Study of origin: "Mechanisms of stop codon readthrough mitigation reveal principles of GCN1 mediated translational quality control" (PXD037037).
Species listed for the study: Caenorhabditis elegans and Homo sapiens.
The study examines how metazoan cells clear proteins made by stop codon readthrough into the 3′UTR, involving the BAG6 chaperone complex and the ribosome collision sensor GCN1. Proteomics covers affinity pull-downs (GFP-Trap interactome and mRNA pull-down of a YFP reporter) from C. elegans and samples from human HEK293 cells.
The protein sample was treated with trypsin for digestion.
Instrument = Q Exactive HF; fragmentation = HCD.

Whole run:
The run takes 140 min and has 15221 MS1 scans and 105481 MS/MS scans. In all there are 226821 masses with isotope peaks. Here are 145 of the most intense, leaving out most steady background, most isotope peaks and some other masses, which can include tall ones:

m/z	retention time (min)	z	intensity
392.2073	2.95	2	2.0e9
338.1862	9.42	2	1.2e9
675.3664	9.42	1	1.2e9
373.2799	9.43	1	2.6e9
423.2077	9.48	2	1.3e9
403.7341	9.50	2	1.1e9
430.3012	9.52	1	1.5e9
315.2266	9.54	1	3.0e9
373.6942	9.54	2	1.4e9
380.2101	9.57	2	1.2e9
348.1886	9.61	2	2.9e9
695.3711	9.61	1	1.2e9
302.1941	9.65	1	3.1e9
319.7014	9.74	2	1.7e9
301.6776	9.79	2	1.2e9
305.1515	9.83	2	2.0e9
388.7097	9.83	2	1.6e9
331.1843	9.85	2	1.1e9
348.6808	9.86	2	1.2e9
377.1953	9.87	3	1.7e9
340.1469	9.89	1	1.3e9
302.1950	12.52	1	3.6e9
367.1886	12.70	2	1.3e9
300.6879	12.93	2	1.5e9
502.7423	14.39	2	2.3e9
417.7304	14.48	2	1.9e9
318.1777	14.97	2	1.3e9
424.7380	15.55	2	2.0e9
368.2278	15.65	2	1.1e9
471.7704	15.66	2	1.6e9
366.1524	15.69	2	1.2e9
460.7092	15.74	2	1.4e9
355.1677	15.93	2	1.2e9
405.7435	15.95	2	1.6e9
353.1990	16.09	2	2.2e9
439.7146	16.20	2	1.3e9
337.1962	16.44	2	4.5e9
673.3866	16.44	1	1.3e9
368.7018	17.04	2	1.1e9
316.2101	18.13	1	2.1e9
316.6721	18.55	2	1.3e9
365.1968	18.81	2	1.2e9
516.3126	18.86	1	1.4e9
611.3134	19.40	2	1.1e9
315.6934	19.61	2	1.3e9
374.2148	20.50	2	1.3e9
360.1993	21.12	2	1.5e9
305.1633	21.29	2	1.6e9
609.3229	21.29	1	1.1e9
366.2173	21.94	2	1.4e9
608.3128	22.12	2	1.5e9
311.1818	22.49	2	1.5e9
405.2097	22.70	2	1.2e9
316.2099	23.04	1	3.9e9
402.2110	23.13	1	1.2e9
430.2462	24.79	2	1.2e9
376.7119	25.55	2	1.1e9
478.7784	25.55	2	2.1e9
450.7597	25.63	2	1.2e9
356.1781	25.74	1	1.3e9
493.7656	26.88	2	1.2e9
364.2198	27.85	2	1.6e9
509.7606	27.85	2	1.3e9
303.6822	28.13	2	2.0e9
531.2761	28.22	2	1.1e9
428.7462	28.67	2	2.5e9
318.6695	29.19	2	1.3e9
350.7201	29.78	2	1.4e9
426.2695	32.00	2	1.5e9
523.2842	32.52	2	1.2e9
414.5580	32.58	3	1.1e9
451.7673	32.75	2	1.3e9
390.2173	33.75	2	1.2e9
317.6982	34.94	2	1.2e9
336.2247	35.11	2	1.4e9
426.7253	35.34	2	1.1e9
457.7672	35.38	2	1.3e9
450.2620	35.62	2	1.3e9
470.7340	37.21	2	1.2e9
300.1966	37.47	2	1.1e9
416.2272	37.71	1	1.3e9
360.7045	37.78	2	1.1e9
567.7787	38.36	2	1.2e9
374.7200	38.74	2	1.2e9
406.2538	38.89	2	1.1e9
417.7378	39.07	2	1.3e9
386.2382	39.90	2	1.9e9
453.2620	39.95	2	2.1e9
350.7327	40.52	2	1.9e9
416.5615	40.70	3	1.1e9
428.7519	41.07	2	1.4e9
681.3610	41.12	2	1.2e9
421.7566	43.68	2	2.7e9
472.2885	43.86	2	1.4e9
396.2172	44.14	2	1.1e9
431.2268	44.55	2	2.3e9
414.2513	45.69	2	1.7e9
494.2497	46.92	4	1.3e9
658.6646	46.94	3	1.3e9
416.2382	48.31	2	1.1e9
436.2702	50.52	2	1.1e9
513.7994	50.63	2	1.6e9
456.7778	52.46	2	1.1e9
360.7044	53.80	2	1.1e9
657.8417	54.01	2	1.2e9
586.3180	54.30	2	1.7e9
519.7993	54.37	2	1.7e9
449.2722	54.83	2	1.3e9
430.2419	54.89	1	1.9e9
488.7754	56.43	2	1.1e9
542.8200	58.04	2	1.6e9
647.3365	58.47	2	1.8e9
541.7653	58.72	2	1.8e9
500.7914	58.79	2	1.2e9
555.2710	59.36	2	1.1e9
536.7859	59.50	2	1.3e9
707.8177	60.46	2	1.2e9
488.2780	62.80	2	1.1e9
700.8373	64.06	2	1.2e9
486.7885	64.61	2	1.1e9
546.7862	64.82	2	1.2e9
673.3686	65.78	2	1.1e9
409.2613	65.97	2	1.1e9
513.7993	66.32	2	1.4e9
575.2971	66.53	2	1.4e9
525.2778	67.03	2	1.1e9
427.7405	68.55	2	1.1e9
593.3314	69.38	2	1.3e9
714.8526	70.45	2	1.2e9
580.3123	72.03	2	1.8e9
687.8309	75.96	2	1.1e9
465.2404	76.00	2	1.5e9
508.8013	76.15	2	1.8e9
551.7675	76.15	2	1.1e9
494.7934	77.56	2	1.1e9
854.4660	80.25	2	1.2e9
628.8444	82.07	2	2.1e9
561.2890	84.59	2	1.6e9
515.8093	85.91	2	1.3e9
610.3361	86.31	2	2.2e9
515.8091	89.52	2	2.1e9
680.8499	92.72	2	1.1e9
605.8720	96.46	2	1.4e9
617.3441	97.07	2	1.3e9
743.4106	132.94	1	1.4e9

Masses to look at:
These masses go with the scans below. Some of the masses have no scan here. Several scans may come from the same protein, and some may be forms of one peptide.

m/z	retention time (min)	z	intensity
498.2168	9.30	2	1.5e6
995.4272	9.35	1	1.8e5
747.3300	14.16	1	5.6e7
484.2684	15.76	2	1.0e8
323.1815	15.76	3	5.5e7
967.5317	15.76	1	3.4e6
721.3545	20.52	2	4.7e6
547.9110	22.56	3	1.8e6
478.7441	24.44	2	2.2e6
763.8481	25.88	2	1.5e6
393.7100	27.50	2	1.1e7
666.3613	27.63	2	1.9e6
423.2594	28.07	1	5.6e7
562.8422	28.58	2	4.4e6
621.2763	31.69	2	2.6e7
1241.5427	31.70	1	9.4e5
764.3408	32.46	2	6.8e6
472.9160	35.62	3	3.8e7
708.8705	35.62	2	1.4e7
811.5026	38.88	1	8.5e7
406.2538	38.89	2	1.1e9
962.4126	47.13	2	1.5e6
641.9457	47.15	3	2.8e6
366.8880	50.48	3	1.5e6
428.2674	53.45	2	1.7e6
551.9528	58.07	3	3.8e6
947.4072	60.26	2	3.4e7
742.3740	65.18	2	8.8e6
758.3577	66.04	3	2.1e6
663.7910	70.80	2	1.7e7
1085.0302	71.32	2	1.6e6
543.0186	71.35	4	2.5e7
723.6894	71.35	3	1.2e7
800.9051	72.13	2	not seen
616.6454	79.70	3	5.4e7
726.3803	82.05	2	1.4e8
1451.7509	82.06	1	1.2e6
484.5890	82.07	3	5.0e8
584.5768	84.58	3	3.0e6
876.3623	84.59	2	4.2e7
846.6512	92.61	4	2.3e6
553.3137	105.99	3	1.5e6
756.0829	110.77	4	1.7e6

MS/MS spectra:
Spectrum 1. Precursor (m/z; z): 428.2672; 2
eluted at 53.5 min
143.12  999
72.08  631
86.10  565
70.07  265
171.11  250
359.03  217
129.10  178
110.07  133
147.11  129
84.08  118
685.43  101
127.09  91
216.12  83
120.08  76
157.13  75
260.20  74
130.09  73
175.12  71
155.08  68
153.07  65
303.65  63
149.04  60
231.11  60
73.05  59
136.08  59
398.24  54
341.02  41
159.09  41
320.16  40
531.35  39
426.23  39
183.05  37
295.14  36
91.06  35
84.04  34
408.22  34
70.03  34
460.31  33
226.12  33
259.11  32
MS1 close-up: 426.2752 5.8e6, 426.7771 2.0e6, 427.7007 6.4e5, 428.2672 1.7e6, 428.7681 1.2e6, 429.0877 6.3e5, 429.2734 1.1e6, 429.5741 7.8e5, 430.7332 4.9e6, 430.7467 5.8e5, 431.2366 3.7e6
Call: AVGPASILK (confident)
Protein: Zinc finger Ran-binding domain-containing protein 2 (ZRANB2, O95218, Homo sapiens)
Fragment matches:
m/z 70.07: P immonium
m/z 72.08: V immonium
m/z 84.08: K-NH3 immonium
m/z 86.10: L/I immonium
m/z 127.09: int. GP-CO
m/z 129.10: y1-H2O
m/z 130.09: y1-NH3
m/z 143.12: a2
m/z 147.11: y1
m/z 155.08: int. GP
m/z 171.11: b2
m/z 226.12: int. GPA
m/z 260.20: y2
m/z 460.31: y4
m/z 531.35: y5
m/z 685.43: y7

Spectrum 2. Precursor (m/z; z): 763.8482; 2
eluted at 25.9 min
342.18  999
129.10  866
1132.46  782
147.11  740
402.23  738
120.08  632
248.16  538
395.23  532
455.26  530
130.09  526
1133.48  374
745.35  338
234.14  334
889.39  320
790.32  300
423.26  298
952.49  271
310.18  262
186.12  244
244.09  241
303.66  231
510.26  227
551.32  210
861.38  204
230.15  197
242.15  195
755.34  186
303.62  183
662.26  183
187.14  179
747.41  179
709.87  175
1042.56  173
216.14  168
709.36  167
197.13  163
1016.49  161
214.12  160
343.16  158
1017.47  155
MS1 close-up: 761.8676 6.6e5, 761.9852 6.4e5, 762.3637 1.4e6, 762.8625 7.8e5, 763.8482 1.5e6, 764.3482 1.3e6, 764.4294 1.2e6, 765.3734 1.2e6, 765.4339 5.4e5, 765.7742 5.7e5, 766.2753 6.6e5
Call: ERC[Carbamidomethyl]SEQVQDFTK (confident)
Protein: COX assembly mitochondrial protein homolog (CMC1, Q7Z7K0, Homo sapiens)
Fragment matches:
m/z 120.08: F immonium
m/z 129.10: y1-H2O
m/z 130.09: y1-NH3
m/z 147.11: y1
m/z 230.15: y2-H2O
m/z 248.16: y2
m/z 343.16: int. VQD
m/z 395.23: y3
m/z 510.26: y4
m/z 662.26: b5
m/z 755.34: parent-NH3^2
m/z 790.32: b6
m/z 861.38: a7
m/z 889.39: b7
m/z 1132.46: b9

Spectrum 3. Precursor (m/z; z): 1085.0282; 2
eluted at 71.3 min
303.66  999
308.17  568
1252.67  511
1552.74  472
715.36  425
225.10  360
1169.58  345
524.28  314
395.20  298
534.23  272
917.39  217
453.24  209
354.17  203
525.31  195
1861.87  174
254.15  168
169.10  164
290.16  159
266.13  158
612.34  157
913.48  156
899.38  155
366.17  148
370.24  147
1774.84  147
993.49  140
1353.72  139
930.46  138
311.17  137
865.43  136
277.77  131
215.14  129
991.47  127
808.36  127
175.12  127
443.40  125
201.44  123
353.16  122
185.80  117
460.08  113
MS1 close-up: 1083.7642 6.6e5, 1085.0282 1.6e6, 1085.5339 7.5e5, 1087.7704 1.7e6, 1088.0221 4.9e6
Call: VAHSFNC[Carbamidomethyl]TPIEGMLSHQLK (probable)
Protein: Proliferation-associated protein 2G4 (PA2G4, Q9UQ80, Homo sapiens)
Fragment matches:
m/z 290.16: b3-H2O
m/z 308.17: b3
m/z 353.16: int. SHQ
m/z 370.24: y3-H2O
m/z 395.20: b4
m/z 525.31: y4
m/z 612.34: y5
m/z 899.38: b8-H2O
m/z 913.48: y8
m/z 917.39: b8
m/z 991.47: y17-NH3^2
m/z 1252.67: y11
m/z 1353.72: y12
m/z 1774.84: y15
m/z 1861.87: y16

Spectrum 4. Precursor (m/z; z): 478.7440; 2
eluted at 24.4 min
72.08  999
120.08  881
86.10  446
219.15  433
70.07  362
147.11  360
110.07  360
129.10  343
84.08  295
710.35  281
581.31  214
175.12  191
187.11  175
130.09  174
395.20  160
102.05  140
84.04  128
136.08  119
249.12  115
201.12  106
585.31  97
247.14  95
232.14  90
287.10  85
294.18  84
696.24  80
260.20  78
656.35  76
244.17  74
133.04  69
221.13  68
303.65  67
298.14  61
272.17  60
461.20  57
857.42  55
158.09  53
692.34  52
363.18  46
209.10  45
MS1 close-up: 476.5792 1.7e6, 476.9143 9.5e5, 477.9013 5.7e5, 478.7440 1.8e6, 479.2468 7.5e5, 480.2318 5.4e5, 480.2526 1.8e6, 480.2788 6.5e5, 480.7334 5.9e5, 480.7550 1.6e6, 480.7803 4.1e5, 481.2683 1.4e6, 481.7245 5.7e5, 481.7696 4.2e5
Call: VFEK[Carboxymethyl]YGR (likely)
Protein: Serine/arginine-rich splicing factor 2 (SRSF2, Q01130, Homo sapiens) (or a close relative), if the peptide is right
Fragment matches:
m/z 72.08: V immonium
m/z 84.04: E-H2O immonium
m/z 102.05: E immonium
m/z 120.08: F immonium
m/z 136.08: Y immonium
m/z 158.09: y1-NH3
m/z 175.12: y1
m/z 219.15: a2
m/z 232.14: y2
m/z 247.14: b2
m/z 363.18: b5^2
m/z 395.20: y3
m/z 581.31: y4
m/z 692.34: y5-H2O
m/z 710.35: y5
m/z 857.42: y6

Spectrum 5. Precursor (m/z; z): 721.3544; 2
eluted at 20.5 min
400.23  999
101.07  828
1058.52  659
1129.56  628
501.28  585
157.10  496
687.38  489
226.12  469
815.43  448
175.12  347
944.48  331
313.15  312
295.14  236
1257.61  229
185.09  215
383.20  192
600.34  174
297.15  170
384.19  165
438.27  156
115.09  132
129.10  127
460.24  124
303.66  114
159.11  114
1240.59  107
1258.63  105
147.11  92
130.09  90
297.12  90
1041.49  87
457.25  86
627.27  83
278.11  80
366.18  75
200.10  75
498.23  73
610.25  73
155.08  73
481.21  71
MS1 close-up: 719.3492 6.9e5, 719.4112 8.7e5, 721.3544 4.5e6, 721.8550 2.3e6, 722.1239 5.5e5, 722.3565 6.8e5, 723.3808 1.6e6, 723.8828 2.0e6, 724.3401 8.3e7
Call: SPQANEQSVTPQR (confident)
Protein: Serine/arginine repetitive matrix protein 2 (SRRM2, Q9UQ35, Homo sapiens)
Fragment matches:
m/z 101.07: Q immonium
m/z 157.10: a2
m/z 175.12: y1
m/z 185.09: b2
m/z 200.10: int. QA
m/z 226.12: int. PQ
m/z 295.14: b3-H2O
m/z 297.15: int. PQA
m/z 313.15: b3
m/z 366.18: b4-H2O
m/z 383.20: y3-NH3
m/z 384.19: b4
m/z 400.23: y3
m/z 481.21: b5-NH3
m/z 498.23: b5
m/z 501.28: y4
m/z 600.34: y5
m/z 610.25: b6-NH3
m/z 627.27: b6
m/z 687.38: y6
m/z 815.43: y7
m/z 944.48: y8
m/z 1041.49: y9-NH3
m/z 1058.52: y9
m/z 1129.56: y10
m/z 1240.59: y11-NH3
m/z 1257.61: y11

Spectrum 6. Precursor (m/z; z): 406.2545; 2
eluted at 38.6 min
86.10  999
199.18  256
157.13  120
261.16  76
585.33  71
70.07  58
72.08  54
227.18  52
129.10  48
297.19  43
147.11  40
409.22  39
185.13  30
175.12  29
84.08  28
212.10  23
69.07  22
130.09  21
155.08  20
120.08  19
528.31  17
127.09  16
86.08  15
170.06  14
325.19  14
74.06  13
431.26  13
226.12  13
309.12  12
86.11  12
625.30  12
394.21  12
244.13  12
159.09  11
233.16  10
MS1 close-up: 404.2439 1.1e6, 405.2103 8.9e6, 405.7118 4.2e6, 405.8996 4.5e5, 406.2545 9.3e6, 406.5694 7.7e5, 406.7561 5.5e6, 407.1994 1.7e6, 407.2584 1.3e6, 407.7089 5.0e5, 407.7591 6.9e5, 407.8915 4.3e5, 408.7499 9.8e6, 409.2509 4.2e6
Call: ILGPGLNK (confident)
Protein: Large ribosomal subunit protein uL1 (RPL10A, P62906, Homo sapiens) (or a close relative)
Fragment matches:
m/z 70.07: P immonium
m/z 84.08: K-NH3 immonium
m/z 86.10: L/I immonium
m/z 127.09: int. GP-CO
m/z 129.10: y1-H2O
m/z 130.09: y1-NH3
m/z 147.11: y1
m/z 155.08: int. GP
m/z 199.18: a2
m/z 212.10: int. GPG
m/z 227.18: b2
m/z 244.13: y2-NH3
m/z 261.16: y2
m/z 325.19: int. LGPG
m/z 431.26: y4
m/z 528.31: y5
m/z 585.33: y6

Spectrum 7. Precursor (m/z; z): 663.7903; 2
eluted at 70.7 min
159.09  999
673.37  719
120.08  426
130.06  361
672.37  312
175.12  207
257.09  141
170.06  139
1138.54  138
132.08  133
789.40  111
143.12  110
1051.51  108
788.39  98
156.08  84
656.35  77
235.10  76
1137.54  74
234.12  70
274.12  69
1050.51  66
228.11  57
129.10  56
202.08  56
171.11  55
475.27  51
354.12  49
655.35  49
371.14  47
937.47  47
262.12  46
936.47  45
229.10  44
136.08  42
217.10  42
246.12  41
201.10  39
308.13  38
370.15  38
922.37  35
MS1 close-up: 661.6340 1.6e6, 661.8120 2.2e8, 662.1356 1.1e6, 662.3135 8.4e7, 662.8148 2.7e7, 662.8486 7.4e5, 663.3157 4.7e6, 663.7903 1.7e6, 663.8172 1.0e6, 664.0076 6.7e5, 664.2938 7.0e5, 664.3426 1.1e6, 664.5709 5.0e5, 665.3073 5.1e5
Call: no reliable match

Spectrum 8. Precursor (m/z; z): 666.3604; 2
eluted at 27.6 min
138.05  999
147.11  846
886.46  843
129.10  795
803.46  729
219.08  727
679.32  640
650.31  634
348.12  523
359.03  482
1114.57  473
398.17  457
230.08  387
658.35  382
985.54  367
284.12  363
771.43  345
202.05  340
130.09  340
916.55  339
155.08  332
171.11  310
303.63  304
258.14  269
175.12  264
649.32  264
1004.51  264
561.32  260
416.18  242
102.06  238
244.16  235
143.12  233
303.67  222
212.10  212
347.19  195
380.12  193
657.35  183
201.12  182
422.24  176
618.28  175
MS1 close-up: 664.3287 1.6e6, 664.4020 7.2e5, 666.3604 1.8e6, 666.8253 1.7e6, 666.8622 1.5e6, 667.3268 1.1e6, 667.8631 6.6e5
Call: AGGTEIGK[Carbamidomethyl]TLAEK (possible)
Protein: Zinc finger Ran-binding domain-containing protein 2 (ZRANB2, O95218, Homo sapiens), if the peptide is right
Fragment matches:
m/z 102.06: E immonium
m/z 129.10: y1-H2O
m/z 130.09: y1-NH3
m/z 147.11: y1
m/z 258.14: y2-H2O
m/z 347.19: y3
m/z 398.17: b5-H2O
m/z 416.18: b5
m/z 561.32: y5
m/z 657.35: parent-H2O^2
m/z 803.46: y7
m/z 916.55: y8
m/z 985.54: b10

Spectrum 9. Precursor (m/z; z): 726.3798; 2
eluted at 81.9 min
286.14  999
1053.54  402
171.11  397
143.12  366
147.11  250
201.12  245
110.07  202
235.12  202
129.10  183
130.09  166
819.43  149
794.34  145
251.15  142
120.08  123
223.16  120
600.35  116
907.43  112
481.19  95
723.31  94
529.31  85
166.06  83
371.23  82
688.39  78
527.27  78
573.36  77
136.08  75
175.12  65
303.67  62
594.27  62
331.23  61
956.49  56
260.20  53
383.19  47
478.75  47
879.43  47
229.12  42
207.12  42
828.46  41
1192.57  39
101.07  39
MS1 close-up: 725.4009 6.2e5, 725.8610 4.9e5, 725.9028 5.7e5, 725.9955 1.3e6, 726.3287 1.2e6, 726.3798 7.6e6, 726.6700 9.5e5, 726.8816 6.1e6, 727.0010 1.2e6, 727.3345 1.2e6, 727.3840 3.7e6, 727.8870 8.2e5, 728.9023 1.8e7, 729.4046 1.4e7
Call: AVDIPHMDIEALK (confident)
Protein: Large ribosomal subunit protein uL1 (RPL10A, P62906, Homo sapiens)
Fragment matches:
m/z 110.07: H immonium
m/z 129.10: y1-H2O
m/z 130.09: y1-NH3
m/z 143.12: a2
m/z 147.11: y1
m/z 171.11: b2
m/z 201.12: int. DI-CO
m/z 207.12: int. PH-CO
m/z 229.12: int. DI
m/z 235.12: int. PH
m/z 260.20: y2
m/z 286.14: b3
m/z 331.23: y3
m/z 478.75: y8^2
m/z 481.19: int. PHMD
m/z 527.27: y9^2
m/z 573.36: y5
m/z 594.27: int. PHMDI
m/z 688.39: y6
m/z 723.31: int. PHMDIE
m/z 819.43: y7
m/z 956.49: y8
m/z 1053.54: y9
m/z 1192.57: b11

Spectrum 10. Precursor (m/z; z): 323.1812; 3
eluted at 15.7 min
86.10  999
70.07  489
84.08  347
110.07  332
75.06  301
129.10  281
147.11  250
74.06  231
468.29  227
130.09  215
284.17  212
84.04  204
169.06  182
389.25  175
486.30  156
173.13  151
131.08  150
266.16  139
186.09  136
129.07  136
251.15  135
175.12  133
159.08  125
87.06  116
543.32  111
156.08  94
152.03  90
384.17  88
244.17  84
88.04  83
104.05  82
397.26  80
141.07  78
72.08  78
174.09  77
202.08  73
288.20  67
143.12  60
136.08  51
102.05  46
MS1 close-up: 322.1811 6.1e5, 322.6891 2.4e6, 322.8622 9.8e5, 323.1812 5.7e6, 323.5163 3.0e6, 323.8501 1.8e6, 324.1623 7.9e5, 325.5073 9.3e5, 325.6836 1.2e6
Call: GQNSLALHK (confident)
Protein: Ras-related protein Ral-A (RALA, P11233, Homo sapiens)
Fragment matches:
m/z 74.06: y1^2
m/z 84.04: Q-NH3 immonium
m/z 84.08: K-NH3 immonium
m/z 86.10: L/I immonium
m/z 87.06: N immonium
m/z 110.07: H immonium
m/z 129.10: y1-H2O
m/z 130.09: y1-NH3
m/z 147.11: y1
m/z 169.06: b2-NH3
m/z 174.09: int. NS-CO
m/z 186.09: b2
m/z 202.08: int. NS
m/z 251.15: int. LH
m/z 266.16: y2-H2O
m/z 284.17: y2
m/z 397.26: y3
m/z 468.29: y4

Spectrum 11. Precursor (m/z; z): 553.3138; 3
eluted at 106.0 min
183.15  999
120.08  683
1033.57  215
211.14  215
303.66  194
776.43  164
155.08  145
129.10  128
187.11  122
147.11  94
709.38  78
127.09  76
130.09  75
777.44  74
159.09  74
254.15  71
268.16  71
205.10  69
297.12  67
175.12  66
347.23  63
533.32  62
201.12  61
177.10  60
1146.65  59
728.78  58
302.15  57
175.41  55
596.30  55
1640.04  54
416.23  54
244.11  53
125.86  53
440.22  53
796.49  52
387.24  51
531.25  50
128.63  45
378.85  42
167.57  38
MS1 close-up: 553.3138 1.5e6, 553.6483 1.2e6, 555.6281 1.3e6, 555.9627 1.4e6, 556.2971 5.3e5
Call: FGPIPLGSLGWK[Carboxymethyl]TVK (likely)
Protein: NADH dehydrogenase [ubiquinone] 1 alpha subcomplex subunit 9, mitochondrial (NDUFA9, Q16795, Homo sapiens), if the peptide is right
Fragment matches:
m/z 120.08: F immonium
m/z 129.10: y1-H2O
m/z 130.09: y1-NH3
m/z 147.11: y1
m/z 159.09: W immonium
m/z 177.10: a2
m/z 205.10: b2
m/z 268.16: int. GPI
m/z 302.15: b3
m/z 347.23: y3
m/z 533.32: y4
m/z 776.43: y6
m/z 1033.57: y9
m/z 1146.65: y10

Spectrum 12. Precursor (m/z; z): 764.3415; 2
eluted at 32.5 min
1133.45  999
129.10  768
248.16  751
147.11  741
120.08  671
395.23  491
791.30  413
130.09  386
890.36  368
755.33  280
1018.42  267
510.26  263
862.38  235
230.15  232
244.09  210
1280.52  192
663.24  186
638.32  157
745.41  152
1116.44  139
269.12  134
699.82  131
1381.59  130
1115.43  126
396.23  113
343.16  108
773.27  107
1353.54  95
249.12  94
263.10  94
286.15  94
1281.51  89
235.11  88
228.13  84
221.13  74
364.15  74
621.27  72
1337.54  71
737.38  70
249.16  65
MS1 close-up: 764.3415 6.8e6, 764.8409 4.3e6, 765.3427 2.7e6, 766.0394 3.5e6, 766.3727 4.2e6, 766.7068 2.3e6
Relative to scan 2, the neutral mass is about 0.99 Da heavier. The peaks in common include scan 2's y1, y2, y3 and y4. Shifted by that mass: that scan's b6 to 791.30, b7 to 890.36, b9 to 1133.45.
Call: ERC[Carbamidomethyl]SEQ[Deamidated]VQDFTK (possible)
Protein: COX assembly mitochondrial protein homolog (CMC1, Q7Z7K0, Homo sapiens), if the peptide is right
Fragment matches:
m/z 120.08: F immonium
m/z 129.10: y1-H2O
m/z 130.09: y1-NH3
m/z 147.11: y1
m/z 221.13: int. FT-CO
m/z 228.13: int. VQ
m/z 230.15: y2-H2O
m/z 235.11: int. DF-CO
m/z 244.09: int. QD
m/z 248.16: y2
m/z 249.12: int. FT
m/z 263.10: int. DF
m/z 269.12: b2-NH3
m/z 286.15: b2
m/z 364.15: int. DFT
m/z 395.23: y3
m/z 510.26: y4
m/z 638.32: y5
m/z 699.82: y11^2
m/z 737.38: y6
m/z 755.33: parent-H2O^2
m/z 791.30: b6
m/z 862.38: a7
m/z 890.36: b7
m/z 1018.42: b8
m/z 1115.43: b9-H2O
m/z 1116.44: b9-NH3
m/z 1133.45: b9
m/z 1280.52: b10
m/z 1381.59: b11

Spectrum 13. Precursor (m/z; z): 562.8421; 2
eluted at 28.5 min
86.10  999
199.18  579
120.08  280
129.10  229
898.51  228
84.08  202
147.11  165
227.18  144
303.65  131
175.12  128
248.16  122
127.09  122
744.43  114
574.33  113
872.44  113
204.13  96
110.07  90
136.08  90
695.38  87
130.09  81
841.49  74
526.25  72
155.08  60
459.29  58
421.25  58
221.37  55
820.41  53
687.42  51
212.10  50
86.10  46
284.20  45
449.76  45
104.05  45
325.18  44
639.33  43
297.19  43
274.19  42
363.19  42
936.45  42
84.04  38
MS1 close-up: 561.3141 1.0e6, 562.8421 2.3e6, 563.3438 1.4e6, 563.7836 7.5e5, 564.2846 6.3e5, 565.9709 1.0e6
Against scan 6, the neutral mass is about 313.18 Da heavier. The peaks in common include that scan's b2 and y1. Shifted by that mass: scan 6's y2 to 574.33 (y5 here), y4 to 744.43 (y7 here), y5 to 841.49 (y8 here), y6 to 898.51 (y9 here).
Call: ILGPGLNK[Carbamidomethyl]AGK (likely)
Protein: Large ribosomal subunit protein uL1 (RPL10A, P62906, Homo sapiens) (or a close relative), if the peptide is right
Fragment matches:
m/z 84.08: K-NH3 immonium
m/z 86.10: L/I immonium
m/z 127.09: int. GP-CO
m/z 129.10: y1-H2O
m/z 130.09: y1-NH3
m/z 147.11: y1
m/z 155.08: int. GP
m/z 199.18: a2
m/z 204.13: y2
m/z 212.10: int. GPG
m/z 227.18: b2
m/z 284.20: b3
m/z 325.18: int. LGPG
m/z 421.25: y8^2
m/z 449.76: y9^2
m/z 574.33: y5
m/z 687.42: y6
m/z 744.43: y7
m/z 841.49: y8
m/z 898.51: y9

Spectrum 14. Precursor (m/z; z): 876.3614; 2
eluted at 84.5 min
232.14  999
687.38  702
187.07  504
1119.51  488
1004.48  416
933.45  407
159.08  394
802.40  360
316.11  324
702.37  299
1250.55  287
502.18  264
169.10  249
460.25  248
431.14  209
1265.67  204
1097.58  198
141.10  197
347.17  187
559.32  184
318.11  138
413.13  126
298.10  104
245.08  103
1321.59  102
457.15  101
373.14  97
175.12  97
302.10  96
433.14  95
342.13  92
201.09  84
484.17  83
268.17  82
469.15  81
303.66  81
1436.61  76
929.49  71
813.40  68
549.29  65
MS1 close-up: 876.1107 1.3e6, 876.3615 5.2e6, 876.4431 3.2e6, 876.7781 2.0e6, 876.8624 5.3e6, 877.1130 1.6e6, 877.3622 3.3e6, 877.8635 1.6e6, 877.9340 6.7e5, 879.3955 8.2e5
Call: DAEDAMDAMDGAVLDGR (confident)
Protein: Serine/arginine-rich splicing factor 2 (SRSF2, Q01130, Homo sapiens)
Fragment matches:
m/z 159.08: a2
m/z 175.12: y1
m/z 187.07: b2
m/z 201.09: int. AE
m/z 232.14: y2
m/z 245.08: int. ED
m/z 298.10: b3-H2O
m/z 316.11: b3
m/z 318.11: int. DAM
m/z 347.17: y3
m/z 413.13: b4-H2O
m/z 431.14: b4
m/z 433.14: int. DAMD
m/z 460.25: y4
m/z 484.17: b5-H2O
m/z 502.18: b5
m/z 559.32: y5
m/z 687.38: y7
m/z 802.40: y8
m/z 933.45: y9
m/z 1004.48: y10
m/z 1119.51: y11
m/z 1250.55: y12
m/z 1321.59: y13
m/z 1436.61: y14

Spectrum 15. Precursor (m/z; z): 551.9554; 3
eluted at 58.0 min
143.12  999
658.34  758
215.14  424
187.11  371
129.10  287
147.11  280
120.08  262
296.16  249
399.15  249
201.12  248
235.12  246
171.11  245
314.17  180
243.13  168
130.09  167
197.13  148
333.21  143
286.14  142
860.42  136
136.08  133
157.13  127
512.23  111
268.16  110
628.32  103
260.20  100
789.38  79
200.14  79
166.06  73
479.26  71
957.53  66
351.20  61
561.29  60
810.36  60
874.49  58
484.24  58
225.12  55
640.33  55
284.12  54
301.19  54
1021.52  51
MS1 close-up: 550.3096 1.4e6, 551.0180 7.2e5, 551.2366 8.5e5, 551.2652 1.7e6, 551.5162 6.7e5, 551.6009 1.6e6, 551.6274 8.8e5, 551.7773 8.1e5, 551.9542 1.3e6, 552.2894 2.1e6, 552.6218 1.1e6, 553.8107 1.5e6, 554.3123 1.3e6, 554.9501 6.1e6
Relative to scan 9, this peptide measures about 202.10 Da heavier. Recurring here: scan 9's b2, b3 and y1. Moved by the same mass, divided by the ion's charge: that scan's y7 to 1021.52 (y8 here), y9^2 to 628.32 (y10^2 here).
Call: AVDIPHM[Oxidation]DIEALK[Carboxymethyl]K (likely)
Protein: Large ribosomal subunit protein uL1 (RPL10A, P62906, Homo sapiens), if the peptide is right
Fragment matches:
m/z 129.10: y1-H2O
m/z 130.09: y1-NH3
m/z 143.12: a2
m/z 147.11: y1
m/z 171.11: b2
m/z 215.14: y3-NH3^2
m/z 286.14: b3
m/z 296.16: int. IEA-H2O
m/z 314.17: int. IEA
m/z 333.21: y2
m/z 628.32: y10^2
m/z 874.49: y7
m/z 957.53: y8-CH4SO
m/z 1021.52: y8

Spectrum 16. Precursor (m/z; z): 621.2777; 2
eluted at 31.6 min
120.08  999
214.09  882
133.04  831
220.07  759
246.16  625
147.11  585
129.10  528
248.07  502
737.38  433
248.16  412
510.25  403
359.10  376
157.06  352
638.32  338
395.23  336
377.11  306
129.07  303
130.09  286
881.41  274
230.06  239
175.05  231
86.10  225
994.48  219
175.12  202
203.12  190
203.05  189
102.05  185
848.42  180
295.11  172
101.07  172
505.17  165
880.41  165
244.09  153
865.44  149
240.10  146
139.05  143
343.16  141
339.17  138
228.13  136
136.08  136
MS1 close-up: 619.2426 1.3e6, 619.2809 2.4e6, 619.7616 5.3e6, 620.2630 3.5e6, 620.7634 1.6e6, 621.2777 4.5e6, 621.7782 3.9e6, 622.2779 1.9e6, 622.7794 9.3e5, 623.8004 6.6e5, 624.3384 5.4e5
Relative to scan 2, the neutral mass is about 285.14 Da lighter. Recurring here: that scan's y1, y2, y3 and y4. Moved by the same mass: that scan's b6 to 505.17 (b4 here).
Call: C[Carbamidomethyl]SEQVQDFTK (confident)
Protein: COX assembly mitochondrial protein homolog (CMC1, Q7Z7K0, Homo sapiens)
Fragment matches:
m/z 101.07: Q immonium
m/z 102.05: E immonium
m/z 120.08: F immonium
m/z 129.10: y1-H2O
m/z 130.09: y1-NH3
m/z 133.04: a1
m/z 147.11: y1
m/z 220.07: a2
m/z 228.13: int. QV
m/z 230.06: b2-H2O
m/z 244.09: int. QD
m/z 248.07: b2
m/z 248.16: y2
m/z 343.16: int. VQD
m/z 359.10: b3-H2O
m/z 377.11: b3
m/z 395.23: y3
m/z 505.17: b4
m/z 510.25: y4
m/z 638.32: y5
m/z 737.38: y6
m/z 848.42: y7-NH3
m/z 865.44: y7
m/z 994.48: y8

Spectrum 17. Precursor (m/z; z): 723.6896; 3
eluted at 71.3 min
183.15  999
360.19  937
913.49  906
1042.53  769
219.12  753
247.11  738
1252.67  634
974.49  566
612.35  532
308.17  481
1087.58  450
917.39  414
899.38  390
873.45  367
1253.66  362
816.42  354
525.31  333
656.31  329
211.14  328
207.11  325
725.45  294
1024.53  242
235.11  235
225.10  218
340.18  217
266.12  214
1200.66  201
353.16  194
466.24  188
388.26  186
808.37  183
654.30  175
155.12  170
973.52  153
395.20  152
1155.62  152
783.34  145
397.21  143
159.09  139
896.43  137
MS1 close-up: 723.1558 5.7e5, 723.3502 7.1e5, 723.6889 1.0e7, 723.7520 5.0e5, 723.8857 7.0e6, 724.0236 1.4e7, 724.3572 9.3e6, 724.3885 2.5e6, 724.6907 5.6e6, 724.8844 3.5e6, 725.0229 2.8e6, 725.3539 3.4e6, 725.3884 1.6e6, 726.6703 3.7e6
The same neutral mass as scan 3, at another charge and at about the same time. Shared peaks include that scan's b3, b4, b8, y4, y5, y8 and y11.
Call: VAHSFNC[Carbamidomethyl]TPIEGMLSHQLK (confident)
Protein: Proliferation-associated protein 2G4 (PA2G4, Q9UQ80, Homo sapiens)
Fragment matches:
m/z 308.17: b3
m/z 340.18: int. PIE
m/z 353.16: int. SHQ
m/z 388.26: y3
m/z 395.20: b4
m/z 397.21: int. PIEG
m/z 466.24: int. LSHQ
m/z 525.31: y4
m/z 612.35: y5
m/z 656.31: b6
m/z 899.38: b8-H2O
m/z 913.49: y8
m/z 917.39: b8
m/z 1024.53: y9-H2O
m/z 1042.53: y9
m/z 1155.62: y10
m/z 1252.67: y11
Apparently also in the isolation window: M[Oxidation]VIITGPPEAQFK, charge 2, m/z 723.89; its peaks: b2 247.11, b3 360.19, y9 974.49, y10 1087.58, y11 1200.66

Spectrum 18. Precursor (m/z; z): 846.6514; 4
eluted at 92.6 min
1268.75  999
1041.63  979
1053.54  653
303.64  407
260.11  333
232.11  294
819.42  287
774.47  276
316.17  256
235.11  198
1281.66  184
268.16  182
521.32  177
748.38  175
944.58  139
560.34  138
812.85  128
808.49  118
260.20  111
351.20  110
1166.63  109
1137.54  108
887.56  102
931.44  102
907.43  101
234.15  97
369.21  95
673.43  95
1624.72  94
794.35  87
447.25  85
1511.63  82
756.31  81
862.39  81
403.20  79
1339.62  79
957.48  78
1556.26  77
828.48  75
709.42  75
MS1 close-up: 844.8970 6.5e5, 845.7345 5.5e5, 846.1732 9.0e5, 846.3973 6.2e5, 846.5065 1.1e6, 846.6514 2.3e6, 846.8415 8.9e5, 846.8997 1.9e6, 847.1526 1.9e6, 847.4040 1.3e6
Call: FSVC[Carbamidomethyl]VLGDQQHC[Carbamidomethyl]DEAK[Carboxymethyl]AVDIPHMDIEALK (unlikely)
Protein: Large ribosomal subunit protein uL1 (RPL10A, P62906, Homo sapiens), if the peptide is right
Fragment matches:
m/z 235.11: b2
m/z 260.20: y2
m/z 316.17: b3-H2O
m/z 819.42: y7
m/z 1053.54: y9
m/z 1166.63: y10
m/z 1281.66: y11
m/z 1339.62: y23^2

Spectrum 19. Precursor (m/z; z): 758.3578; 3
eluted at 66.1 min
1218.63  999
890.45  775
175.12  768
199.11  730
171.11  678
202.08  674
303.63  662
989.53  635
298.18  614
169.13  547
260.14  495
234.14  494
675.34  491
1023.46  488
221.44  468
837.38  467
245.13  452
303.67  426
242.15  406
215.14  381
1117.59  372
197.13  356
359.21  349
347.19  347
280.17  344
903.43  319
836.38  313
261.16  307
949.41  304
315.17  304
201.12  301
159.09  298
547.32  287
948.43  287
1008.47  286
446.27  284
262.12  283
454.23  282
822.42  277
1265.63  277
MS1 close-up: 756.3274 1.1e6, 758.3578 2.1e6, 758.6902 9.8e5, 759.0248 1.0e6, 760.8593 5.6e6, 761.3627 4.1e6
Call: no peptide assigned

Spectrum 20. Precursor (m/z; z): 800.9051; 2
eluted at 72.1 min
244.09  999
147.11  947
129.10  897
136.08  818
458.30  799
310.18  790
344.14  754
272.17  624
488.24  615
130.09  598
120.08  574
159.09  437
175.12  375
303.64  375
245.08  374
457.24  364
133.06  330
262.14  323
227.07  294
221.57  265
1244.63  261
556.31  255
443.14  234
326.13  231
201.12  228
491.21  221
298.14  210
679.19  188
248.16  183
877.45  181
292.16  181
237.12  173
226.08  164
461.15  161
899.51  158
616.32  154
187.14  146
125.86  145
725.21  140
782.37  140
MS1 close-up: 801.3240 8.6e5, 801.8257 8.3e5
Call: DQLDETVNVEPLTK (probable)
Protein: Dynactin subunit 1 (DCTN1, Q14203, Homo sapiens)
Fragment matches:
m/z 129.10: y1-H2O
m/z 130.09: y1-NH3
m/z 147.11: y1
m/z 226.08: b2-H2O
m/z 227.07: b2-NH3
m/z 244.09: b2
m/z 248.16: y2
m/z 458.30: y4
m/z 899.51: y8
m/z 1244.63: y11

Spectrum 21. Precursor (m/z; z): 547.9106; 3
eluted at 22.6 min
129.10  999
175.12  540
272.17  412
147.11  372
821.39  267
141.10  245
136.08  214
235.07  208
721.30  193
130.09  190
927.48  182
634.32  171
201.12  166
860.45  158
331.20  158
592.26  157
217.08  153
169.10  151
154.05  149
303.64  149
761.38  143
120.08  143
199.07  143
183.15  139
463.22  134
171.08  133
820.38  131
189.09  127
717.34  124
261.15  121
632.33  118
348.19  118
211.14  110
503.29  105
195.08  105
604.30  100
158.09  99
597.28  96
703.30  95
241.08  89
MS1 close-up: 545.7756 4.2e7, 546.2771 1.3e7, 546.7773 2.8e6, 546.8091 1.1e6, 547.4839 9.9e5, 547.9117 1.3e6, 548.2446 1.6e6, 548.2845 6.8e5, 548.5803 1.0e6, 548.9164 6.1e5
Call: KYNLDASEEEDSNK (confident)
Protein: Zinc finger Ran-binding domain-containing protein 2 (ZRANB2, O95218, Homo sapiens)
Fragment matches:
m/z 129.10: y1-H2O
m/z 130.09: y1-NH3
m/z 136.08: Y immonium
m/z 147.11: y1
m/z 261.15: y2
m/z 348.19: y3
m/z 463.22: y4
m/z 592.26: y5
m/z 634.32: b5
m/z 703.30: y6-H2O
m/z 721.30: y6

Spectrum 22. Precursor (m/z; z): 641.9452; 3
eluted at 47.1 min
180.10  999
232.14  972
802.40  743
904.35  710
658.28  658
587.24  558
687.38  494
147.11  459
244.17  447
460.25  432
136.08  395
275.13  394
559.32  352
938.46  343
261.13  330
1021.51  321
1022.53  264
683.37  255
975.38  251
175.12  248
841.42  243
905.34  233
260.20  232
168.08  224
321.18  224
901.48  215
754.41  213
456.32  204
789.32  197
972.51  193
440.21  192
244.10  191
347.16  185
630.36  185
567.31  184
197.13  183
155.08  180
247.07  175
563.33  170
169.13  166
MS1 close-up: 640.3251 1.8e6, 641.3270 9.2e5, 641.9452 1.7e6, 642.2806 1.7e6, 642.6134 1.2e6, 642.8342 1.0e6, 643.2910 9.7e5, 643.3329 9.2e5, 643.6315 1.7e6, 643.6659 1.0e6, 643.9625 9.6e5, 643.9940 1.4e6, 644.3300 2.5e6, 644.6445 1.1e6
Relative to scan 14, this peptide measures about 172.11 Da heavier. Shared peaks include scan 14's y1, y2, y3, y4, y5, y7 and y8.
Call: RDAEDAMDAM[Oxidation]DGAVLDGR (confident)
Protein: Serine/arginine-rich splicing factor 2 (SRSF2, Q01130, Homo sapiens)
Fragment matches:
m/z 175.12: y1
m/z 232.14: y2
m/z 247.07: int. MD
m/z 347.16: y3
m/z 460.25: y4
m/z 559.32: y5
m/z 587.24: b5
m/z 630.36: y6
m/z 658.28: b6
m/z 687.38: y7
m/z 789.32: b7
m/z 802.40: y8
m/z 904.35: b8
m/z 975.38: b9

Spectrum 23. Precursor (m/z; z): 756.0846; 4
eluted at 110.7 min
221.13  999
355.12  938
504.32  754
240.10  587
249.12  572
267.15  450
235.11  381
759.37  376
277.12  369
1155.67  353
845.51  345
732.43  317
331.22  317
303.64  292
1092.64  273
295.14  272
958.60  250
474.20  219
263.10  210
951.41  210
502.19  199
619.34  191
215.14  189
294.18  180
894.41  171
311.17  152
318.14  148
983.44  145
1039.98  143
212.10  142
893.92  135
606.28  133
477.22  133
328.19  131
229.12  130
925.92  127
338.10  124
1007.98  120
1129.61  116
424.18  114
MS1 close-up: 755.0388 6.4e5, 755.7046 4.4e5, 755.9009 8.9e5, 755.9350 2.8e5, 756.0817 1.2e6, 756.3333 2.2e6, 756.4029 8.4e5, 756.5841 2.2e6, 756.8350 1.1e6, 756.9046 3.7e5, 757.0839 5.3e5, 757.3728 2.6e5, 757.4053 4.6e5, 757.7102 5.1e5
Call: EQDFFFELDAM[Oxidation]DHLQSFIADC[Carbamidomethyl]DRR (probable)
Protein: Putative RNA-binding protein Luc7-like 2 (LUC7L2, Q9Y383, Homo sapiens)
Fragment matches:
m/z 240.10: b2-H2O
m/z 303.64: y4^2
m/z 331.22: y2
m/z 355.12: b3-H2O
m/z 424.18: int. FFE
m/z 502.19: b4-H2O
m/z 606.28: y4
m/z 759.37: y12^2
m/z 893.92: y15-CH4SO^2
m/z 925.92: y15^2
m/z 983.44: y16^2
m/z 1007.98: y17-CH4SO^2
m/z 1039.98: y17^2

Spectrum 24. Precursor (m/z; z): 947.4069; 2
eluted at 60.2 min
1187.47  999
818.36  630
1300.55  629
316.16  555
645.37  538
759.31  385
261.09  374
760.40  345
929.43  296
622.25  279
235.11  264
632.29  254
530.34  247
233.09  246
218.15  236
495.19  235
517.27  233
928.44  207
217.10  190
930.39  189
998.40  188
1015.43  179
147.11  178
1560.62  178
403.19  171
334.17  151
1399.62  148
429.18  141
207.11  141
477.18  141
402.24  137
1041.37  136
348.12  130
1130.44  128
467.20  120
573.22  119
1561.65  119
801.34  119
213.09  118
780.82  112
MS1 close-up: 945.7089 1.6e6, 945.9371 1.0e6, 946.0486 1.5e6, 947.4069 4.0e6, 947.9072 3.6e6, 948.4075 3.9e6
Call: FSVC[Carbamidomethyl]VLGDQQHC[Carbamidomethyl]DEAK at M+1 (possible)
Protein: Large ribosomal subunit protein uL1 (RPL10A, P62906, Homo sapiens), if the peptide is right
Fragment matches:
m/z 147.11: y1
m/z 207.11: a2
m/z 217.10: b2-H2O
m/z 218.15: y2
m/z 235.11: b2
m/z 316.16: b3-H2O
m/z 334.17: b3
m/z 622.25: y5
m/z 759.31: y6
m/z 998.40: y8-NH3
m/z 1015.43: y8
m/z 1130.44: y9
m/z 1187.47: y10
m/z 1300.55: y11
m/z 1399.62: y12

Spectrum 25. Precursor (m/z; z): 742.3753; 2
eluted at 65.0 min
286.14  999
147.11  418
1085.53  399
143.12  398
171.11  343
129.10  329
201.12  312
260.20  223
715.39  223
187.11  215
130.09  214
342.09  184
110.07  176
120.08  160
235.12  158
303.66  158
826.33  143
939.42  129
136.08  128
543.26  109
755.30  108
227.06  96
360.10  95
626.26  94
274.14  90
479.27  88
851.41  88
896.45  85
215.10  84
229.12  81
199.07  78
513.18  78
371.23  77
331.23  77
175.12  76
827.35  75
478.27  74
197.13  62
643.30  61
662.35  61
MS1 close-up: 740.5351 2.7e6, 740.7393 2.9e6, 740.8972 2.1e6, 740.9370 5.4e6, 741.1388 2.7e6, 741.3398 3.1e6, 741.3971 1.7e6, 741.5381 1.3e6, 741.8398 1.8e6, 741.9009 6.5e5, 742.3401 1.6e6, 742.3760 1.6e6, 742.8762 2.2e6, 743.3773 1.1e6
Against scan 9, this peptide measures about 31.99 Da heavier. Recurring here: that scan's b2, b3, y1, y2 and y3. Moved by the same mass, divided by the ion's charge: that scan's y7 to 851.41, y9 to 1085.53, y9^2 to 543.26.
Call: AVDIPHM[Dioxidation]DIEALK (probable)
Protein: Large ribosomal subunit protein uL1 (RPL10A, P62906, Homo sapiens)
Fragment matches:
m/z 110.07: H immonium
m/z 129.10: y1-H2O
m/z 130.09: y1-NH3
m/z 143.12: a2
m/z 147.11: y1
m/z 171.11: b2
m/z 187.11: int. VD-CO
m/z 201.12: int. DI-CO
m/z 215.10: int. VD
m/z 229.12: int. DI
m/z 235.12: int. PH
m/z 260.20: y2
m/z 286.14: b3
m/z 331.23: y3
m/z 478.27: b5-H2O
m/z 513.18: int. PHM[Dioxidation]D
m/z 543.26: y9^2
m/z 626.26: int. PHM[Dioxidation]DI
m/z 755.30: int. PHM[Dioxidation]DIE
m/z 851.41: y7
m/z 1085.53: y9

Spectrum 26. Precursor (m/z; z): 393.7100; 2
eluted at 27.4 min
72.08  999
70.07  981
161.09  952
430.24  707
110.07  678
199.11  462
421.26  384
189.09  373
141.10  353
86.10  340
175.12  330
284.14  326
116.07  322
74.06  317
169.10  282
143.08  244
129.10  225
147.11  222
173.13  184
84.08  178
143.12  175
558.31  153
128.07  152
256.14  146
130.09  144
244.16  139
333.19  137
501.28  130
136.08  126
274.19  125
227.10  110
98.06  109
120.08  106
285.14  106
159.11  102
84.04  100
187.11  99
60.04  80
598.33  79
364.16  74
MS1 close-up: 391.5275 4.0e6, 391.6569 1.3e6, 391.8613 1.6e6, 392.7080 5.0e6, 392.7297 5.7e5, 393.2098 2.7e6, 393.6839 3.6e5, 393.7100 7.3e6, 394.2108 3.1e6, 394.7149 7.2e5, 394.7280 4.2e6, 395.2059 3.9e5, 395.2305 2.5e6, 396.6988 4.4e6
Call: TSPAPWK (confident)
Protein: Serine/arginine repetitive matrix protein 2 (SRRM2, Q9UQ35, Homo sapiens)
Fragment matches:
m/z 60.04: S immonium
m/z 70.07: P immonium
m/z 74.06: a1
m/z 84.08: K-NH3 immonium
m/z 129.10: y1-H2O
m/z 130.09: y1-NH3
m/z 147.11: y1
m/z 161.09: a2
m/z 189.09: b2
m/z 333.19: y2
m/z 430.24: y3
m/z 501.28: y4
m/z 598.33: y5

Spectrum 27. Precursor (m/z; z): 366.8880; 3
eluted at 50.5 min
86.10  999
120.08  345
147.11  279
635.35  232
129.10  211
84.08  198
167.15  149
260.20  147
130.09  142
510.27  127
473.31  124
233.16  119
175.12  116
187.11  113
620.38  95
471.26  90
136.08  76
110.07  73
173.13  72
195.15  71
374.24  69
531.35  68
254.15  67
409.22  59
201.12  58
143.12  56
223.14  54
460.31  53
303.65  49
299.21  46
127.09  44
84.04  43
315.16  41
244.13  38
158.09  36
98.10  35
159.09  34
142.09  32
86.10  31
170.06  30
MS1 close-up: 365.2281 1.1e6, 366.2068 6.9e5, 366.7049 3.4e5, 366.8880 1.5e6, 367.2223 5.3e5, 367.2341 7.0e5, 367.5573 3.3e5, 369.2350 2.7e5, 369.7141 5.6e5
Against scan 1, this peptide measures about 243.12 Da heavier. Recurring here: scan 1's y1, y2, y4 and y5.
Call: GK[Carboxymethyl]AVGPASILK (likely)
Protein: Zinc finger Ran-binding domain-containing protein 2 (ZRANB2, O95218, Homo sapiens), if the peptide is right
Fragment matches:
m/z 84.08: K-NH3 immonium
m/z 86.10: L/I immonium
m/z 129.10: y1-H2O
m/z 130.09: y1-NH3
m/z 147.11: y1
m/z 244.13: b2
m/z 254.15: int. VGP
m/z 260.20: y2
m/z 315.16: b3
m/z 460.31: y4
m/z 471.26: b5
m/z 531.35: y5

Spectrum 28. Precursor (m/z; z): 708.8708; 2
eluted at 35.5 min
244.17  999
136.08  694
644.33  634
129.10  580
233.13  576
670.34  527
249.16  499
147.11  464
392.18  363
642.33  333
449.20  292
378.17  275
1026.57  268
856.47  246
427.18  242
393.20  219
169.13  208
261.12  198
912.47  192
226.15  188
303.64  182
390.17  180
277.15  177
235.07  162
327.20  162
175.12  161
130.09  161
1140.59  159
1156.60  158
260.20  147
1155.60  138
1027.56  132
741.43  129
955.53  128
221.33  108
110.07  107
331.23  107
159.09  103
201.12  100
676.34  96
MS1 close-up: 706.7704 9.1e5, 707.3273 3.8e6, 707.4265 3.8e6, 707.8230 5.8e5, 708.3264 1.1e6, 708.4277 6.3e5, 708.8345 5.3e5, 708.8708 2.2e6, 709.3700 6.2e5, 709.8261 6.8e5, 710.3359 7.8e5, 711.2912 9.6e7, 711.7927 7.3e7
Call: IYDLNKPEAEPK (confident)
Protein: Serine-threonine kinase receptor-associated protein (STRAP, Q9Y3F4, Homo sapiens)
Fragment matches:
m/z 129.10: y1-H2O
m/z 130.09: y1-NH3
m/z 136.08: Y immonium
m/z 147.11: y1
m/z 226.15: y2-H2O
m/z 244.17: y2
m/z 249.16: a2
m/z 277.15: b2
m/z 392.18: b3
m/z 427.18: int. PEAE
m/z 670.34: y6
m/z 1140.59: y10

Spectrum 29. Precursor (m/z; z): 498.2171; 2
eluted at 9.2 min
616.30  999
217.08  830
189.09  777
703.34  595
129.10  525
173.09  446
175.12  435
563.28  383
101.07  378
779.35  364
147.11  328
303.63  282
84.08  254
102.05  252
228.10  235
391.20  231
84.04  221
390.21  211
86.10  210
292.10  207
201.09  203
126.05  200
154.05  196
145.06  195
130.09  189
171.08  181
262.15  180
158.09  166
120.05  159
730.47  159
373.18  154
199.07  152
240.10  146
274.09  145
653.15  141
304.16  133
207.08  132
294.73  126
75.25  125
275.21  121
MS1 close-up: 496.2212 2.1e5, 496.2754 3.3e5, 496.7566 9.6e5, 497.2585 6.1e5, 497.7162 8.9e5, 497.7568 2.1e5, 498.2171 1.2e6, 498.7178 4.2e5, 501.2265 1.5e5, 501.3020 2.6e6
Call: SGM[Oxidation]SPEQSR at M+1 (confident)
Protein: Serine/arginine repetitive matrix protein 2 (SRRM2, Q9UQ35, Homo sapiens)
Fragment matches:
m/z 84.04: E-H2O immonium
m/z 101.07: Q immonium
m/z 102.05: E immonium
m/z 145.06: b2
m/z 158.09: y1-NH3
m/z 175.12: y1
m/z 228.10: b3-CH4SO
m/z 262.15: y2
m/z 274.09: b3-H2O
m/z 292.10: b3
m/z 373.18: y3-NH3
m/z 390.21: y3
m/z 616.30: y5
m/z 703.34: y6

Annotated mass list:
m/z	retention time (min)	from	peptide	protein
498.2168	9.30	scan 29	SGM[Oxidation]SPEQSR at M+1	SRRM2
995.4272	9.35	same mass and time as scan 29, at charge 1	SGM[Oxidation]SPEQSR at M+1	SRRM2
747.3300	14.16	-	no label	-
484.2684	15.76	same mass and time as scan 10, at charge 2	GQNSLALHK	RALA
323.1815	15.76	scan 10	GQNSLALHK	RALA
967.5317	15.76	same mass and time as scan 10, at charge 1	GQNSLALHK	RALA
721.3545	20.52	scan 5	SPQANEQSVTPQR	SRRM2
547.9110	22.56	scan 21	KYNLDASEEEDSNK	ZRANB2
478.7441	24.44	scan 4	VFEK[Carboxymethyl]YGR (uncertain)	SRSF2 (or a close relative), if the peptide is right
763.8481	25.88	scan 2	ERC[Carbamidomethyl]SEQVQDFTK	CMC1
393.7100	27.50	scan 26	TSPAPWK	SRRM2
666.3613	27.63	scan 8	AGGTEIGK[Carbamidomethyl]TLAEK (only a guess)	ZRANB2, if the peptide is right
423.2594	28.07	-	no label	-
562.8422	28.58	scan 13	ILGPGLNK[Carbamidomethyl]AGK (uncertain)	RPL10A (or a close relative), if the peptide is right
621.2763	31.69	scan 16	C[Carbamidomethyl]SEQVQDFTK	CMC1
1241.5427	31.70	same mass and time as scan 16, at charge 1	C[Carbamidomethyl]SEQVQDFTK	CMC1
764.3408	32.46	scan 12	ERC[Carbamidomethyl]SEQ[Deamidated]VQDFTK (uncertain)	CMC1, if the peptide is right
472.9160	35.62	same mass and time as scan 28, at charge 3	IYDLNKPEAEPK	STRAP
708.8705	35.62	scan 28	IYDLNKPEAEPK	STRAP
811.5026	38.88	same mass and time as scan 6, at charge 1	ILGPGLNK	RPL10A (or a close relative)
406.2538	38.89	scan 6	ILGPGLNK	RPL10A (or a close relative)
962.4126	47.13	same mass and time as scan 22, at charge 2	RDAEDAMDAM[Oxidation]DGAVLDGR	SRSF2
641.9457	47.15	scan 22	RDAEDAMDAM[Oxidation]DGAVLDGR	SRSF2
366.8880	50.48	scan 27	GK[Carboxymethyl]AVGPASILK (uncertain)	ZRANB2, if the peptide is right
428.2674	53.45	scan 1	AVGPASILK	ZRANB2
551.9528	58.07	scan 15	AVDIPHM[Oxidation]DIEALK[Carboxymethyl]K (uncertain)	RPL10A, if the peptide is right
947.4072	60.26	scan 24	FSVC[Carbamidomethyl]VLGDQQHC[Carbamidomethyl]DEAK at M+1 (only a guess)	RPL10A, if the peptide is right
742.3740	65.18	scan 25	AVDIPHM[Dioxidation]DIEALK	RPL10A
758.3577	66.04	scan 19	no label	-
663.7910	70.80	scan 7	no label	-
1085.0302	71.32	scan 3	VAHSFNC[Carbamidomethyl]TPIEGMLSHQLK	PA2G4
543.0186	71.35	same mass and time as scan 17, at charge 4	VAHSFNC[Carbamidomethyl]TPIEGMLSHQLK	PA2G4
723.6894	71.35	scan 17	VAHSFNC[Carbamidomethyl]TPIEGMLSHQLK	PA2G4
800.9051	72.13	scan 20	DQLDETVNVEPLTK	DCTN1
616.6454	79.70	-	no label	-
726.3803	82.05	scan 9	AVDIPHMDIEALK	RPL10A
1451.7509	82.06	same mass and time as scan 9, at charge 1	AVDIPHMDIEALK	RPL10A
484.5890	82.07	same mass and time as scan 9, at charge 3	AVDIPHMDIEALK	RPL10A
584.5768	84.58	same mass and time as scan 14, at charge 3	DAEDAMDAMDGAVLDGR	SRSF2
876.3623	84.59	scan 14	DAEDAMDAMDGAVLDGR	SRSF2
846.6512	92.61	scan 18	FSVC[Carbamidomethyl]VLGDQQHC[Carbamidomethyl]DEAK[Carboxymethyl]AVDIPHMDIEALK (only a guess)	RPL10A, if the peptide is right
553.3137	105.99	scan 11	FGPIPLGSLGWK[Carboxymethyl]TVK (uncertain)	NDUFA9, if the peptide is right
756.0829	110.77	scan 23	EQDFFFELDAM[Oxidation]DHLQSFIADC[Carbamidomethyl]DRR	LUC7L2

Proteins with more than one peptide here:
- Scans 1 and 21: 2 peptides of Zinc finger Ran-binding domain-containing protein 2 (ZRANB2, O95218, Homo sapiens). These scans cover residues 138-146 and 182-195 of its 330 residues. Scans 8 and 27 may belong here too.
- Scans 2 and 16: 2 peptides of COX assembly mitochondrial protein homolog (CMC1, Q7Z7K0, Homo sapiens). These scans cover residues 29-40 of its 106 residues. Scan 12 may belong here too.
- Scans 5, 26 and 29: 3 peptides of Serine/arginine repetitive matrix protein 2 (SRRM2, Q9UQ35, Homo sapiens). These scans cover residues 857-869, 1129-1137 and 1856-1862 of its 2752 residues.
- Scans 6, 9 and 25: 2 peptides of Large ribosomal subunit protein uL1 (RPL10A, P62906, Homo sapiens). These scans cover residues 79-91 and 123-130 of its 217 residues. 1 of the peptides could also come from a close relative. Scans 13, 15, 18 and 24 may belong here too.
- Scans 14 and 22: 2 peptides of Serine/arginine-rich splicing factor 2 (SRSF2, Q01130, Homo sapiens). These scans cover residues 66-83 of its 221 residues. Scan 4 may belong here too.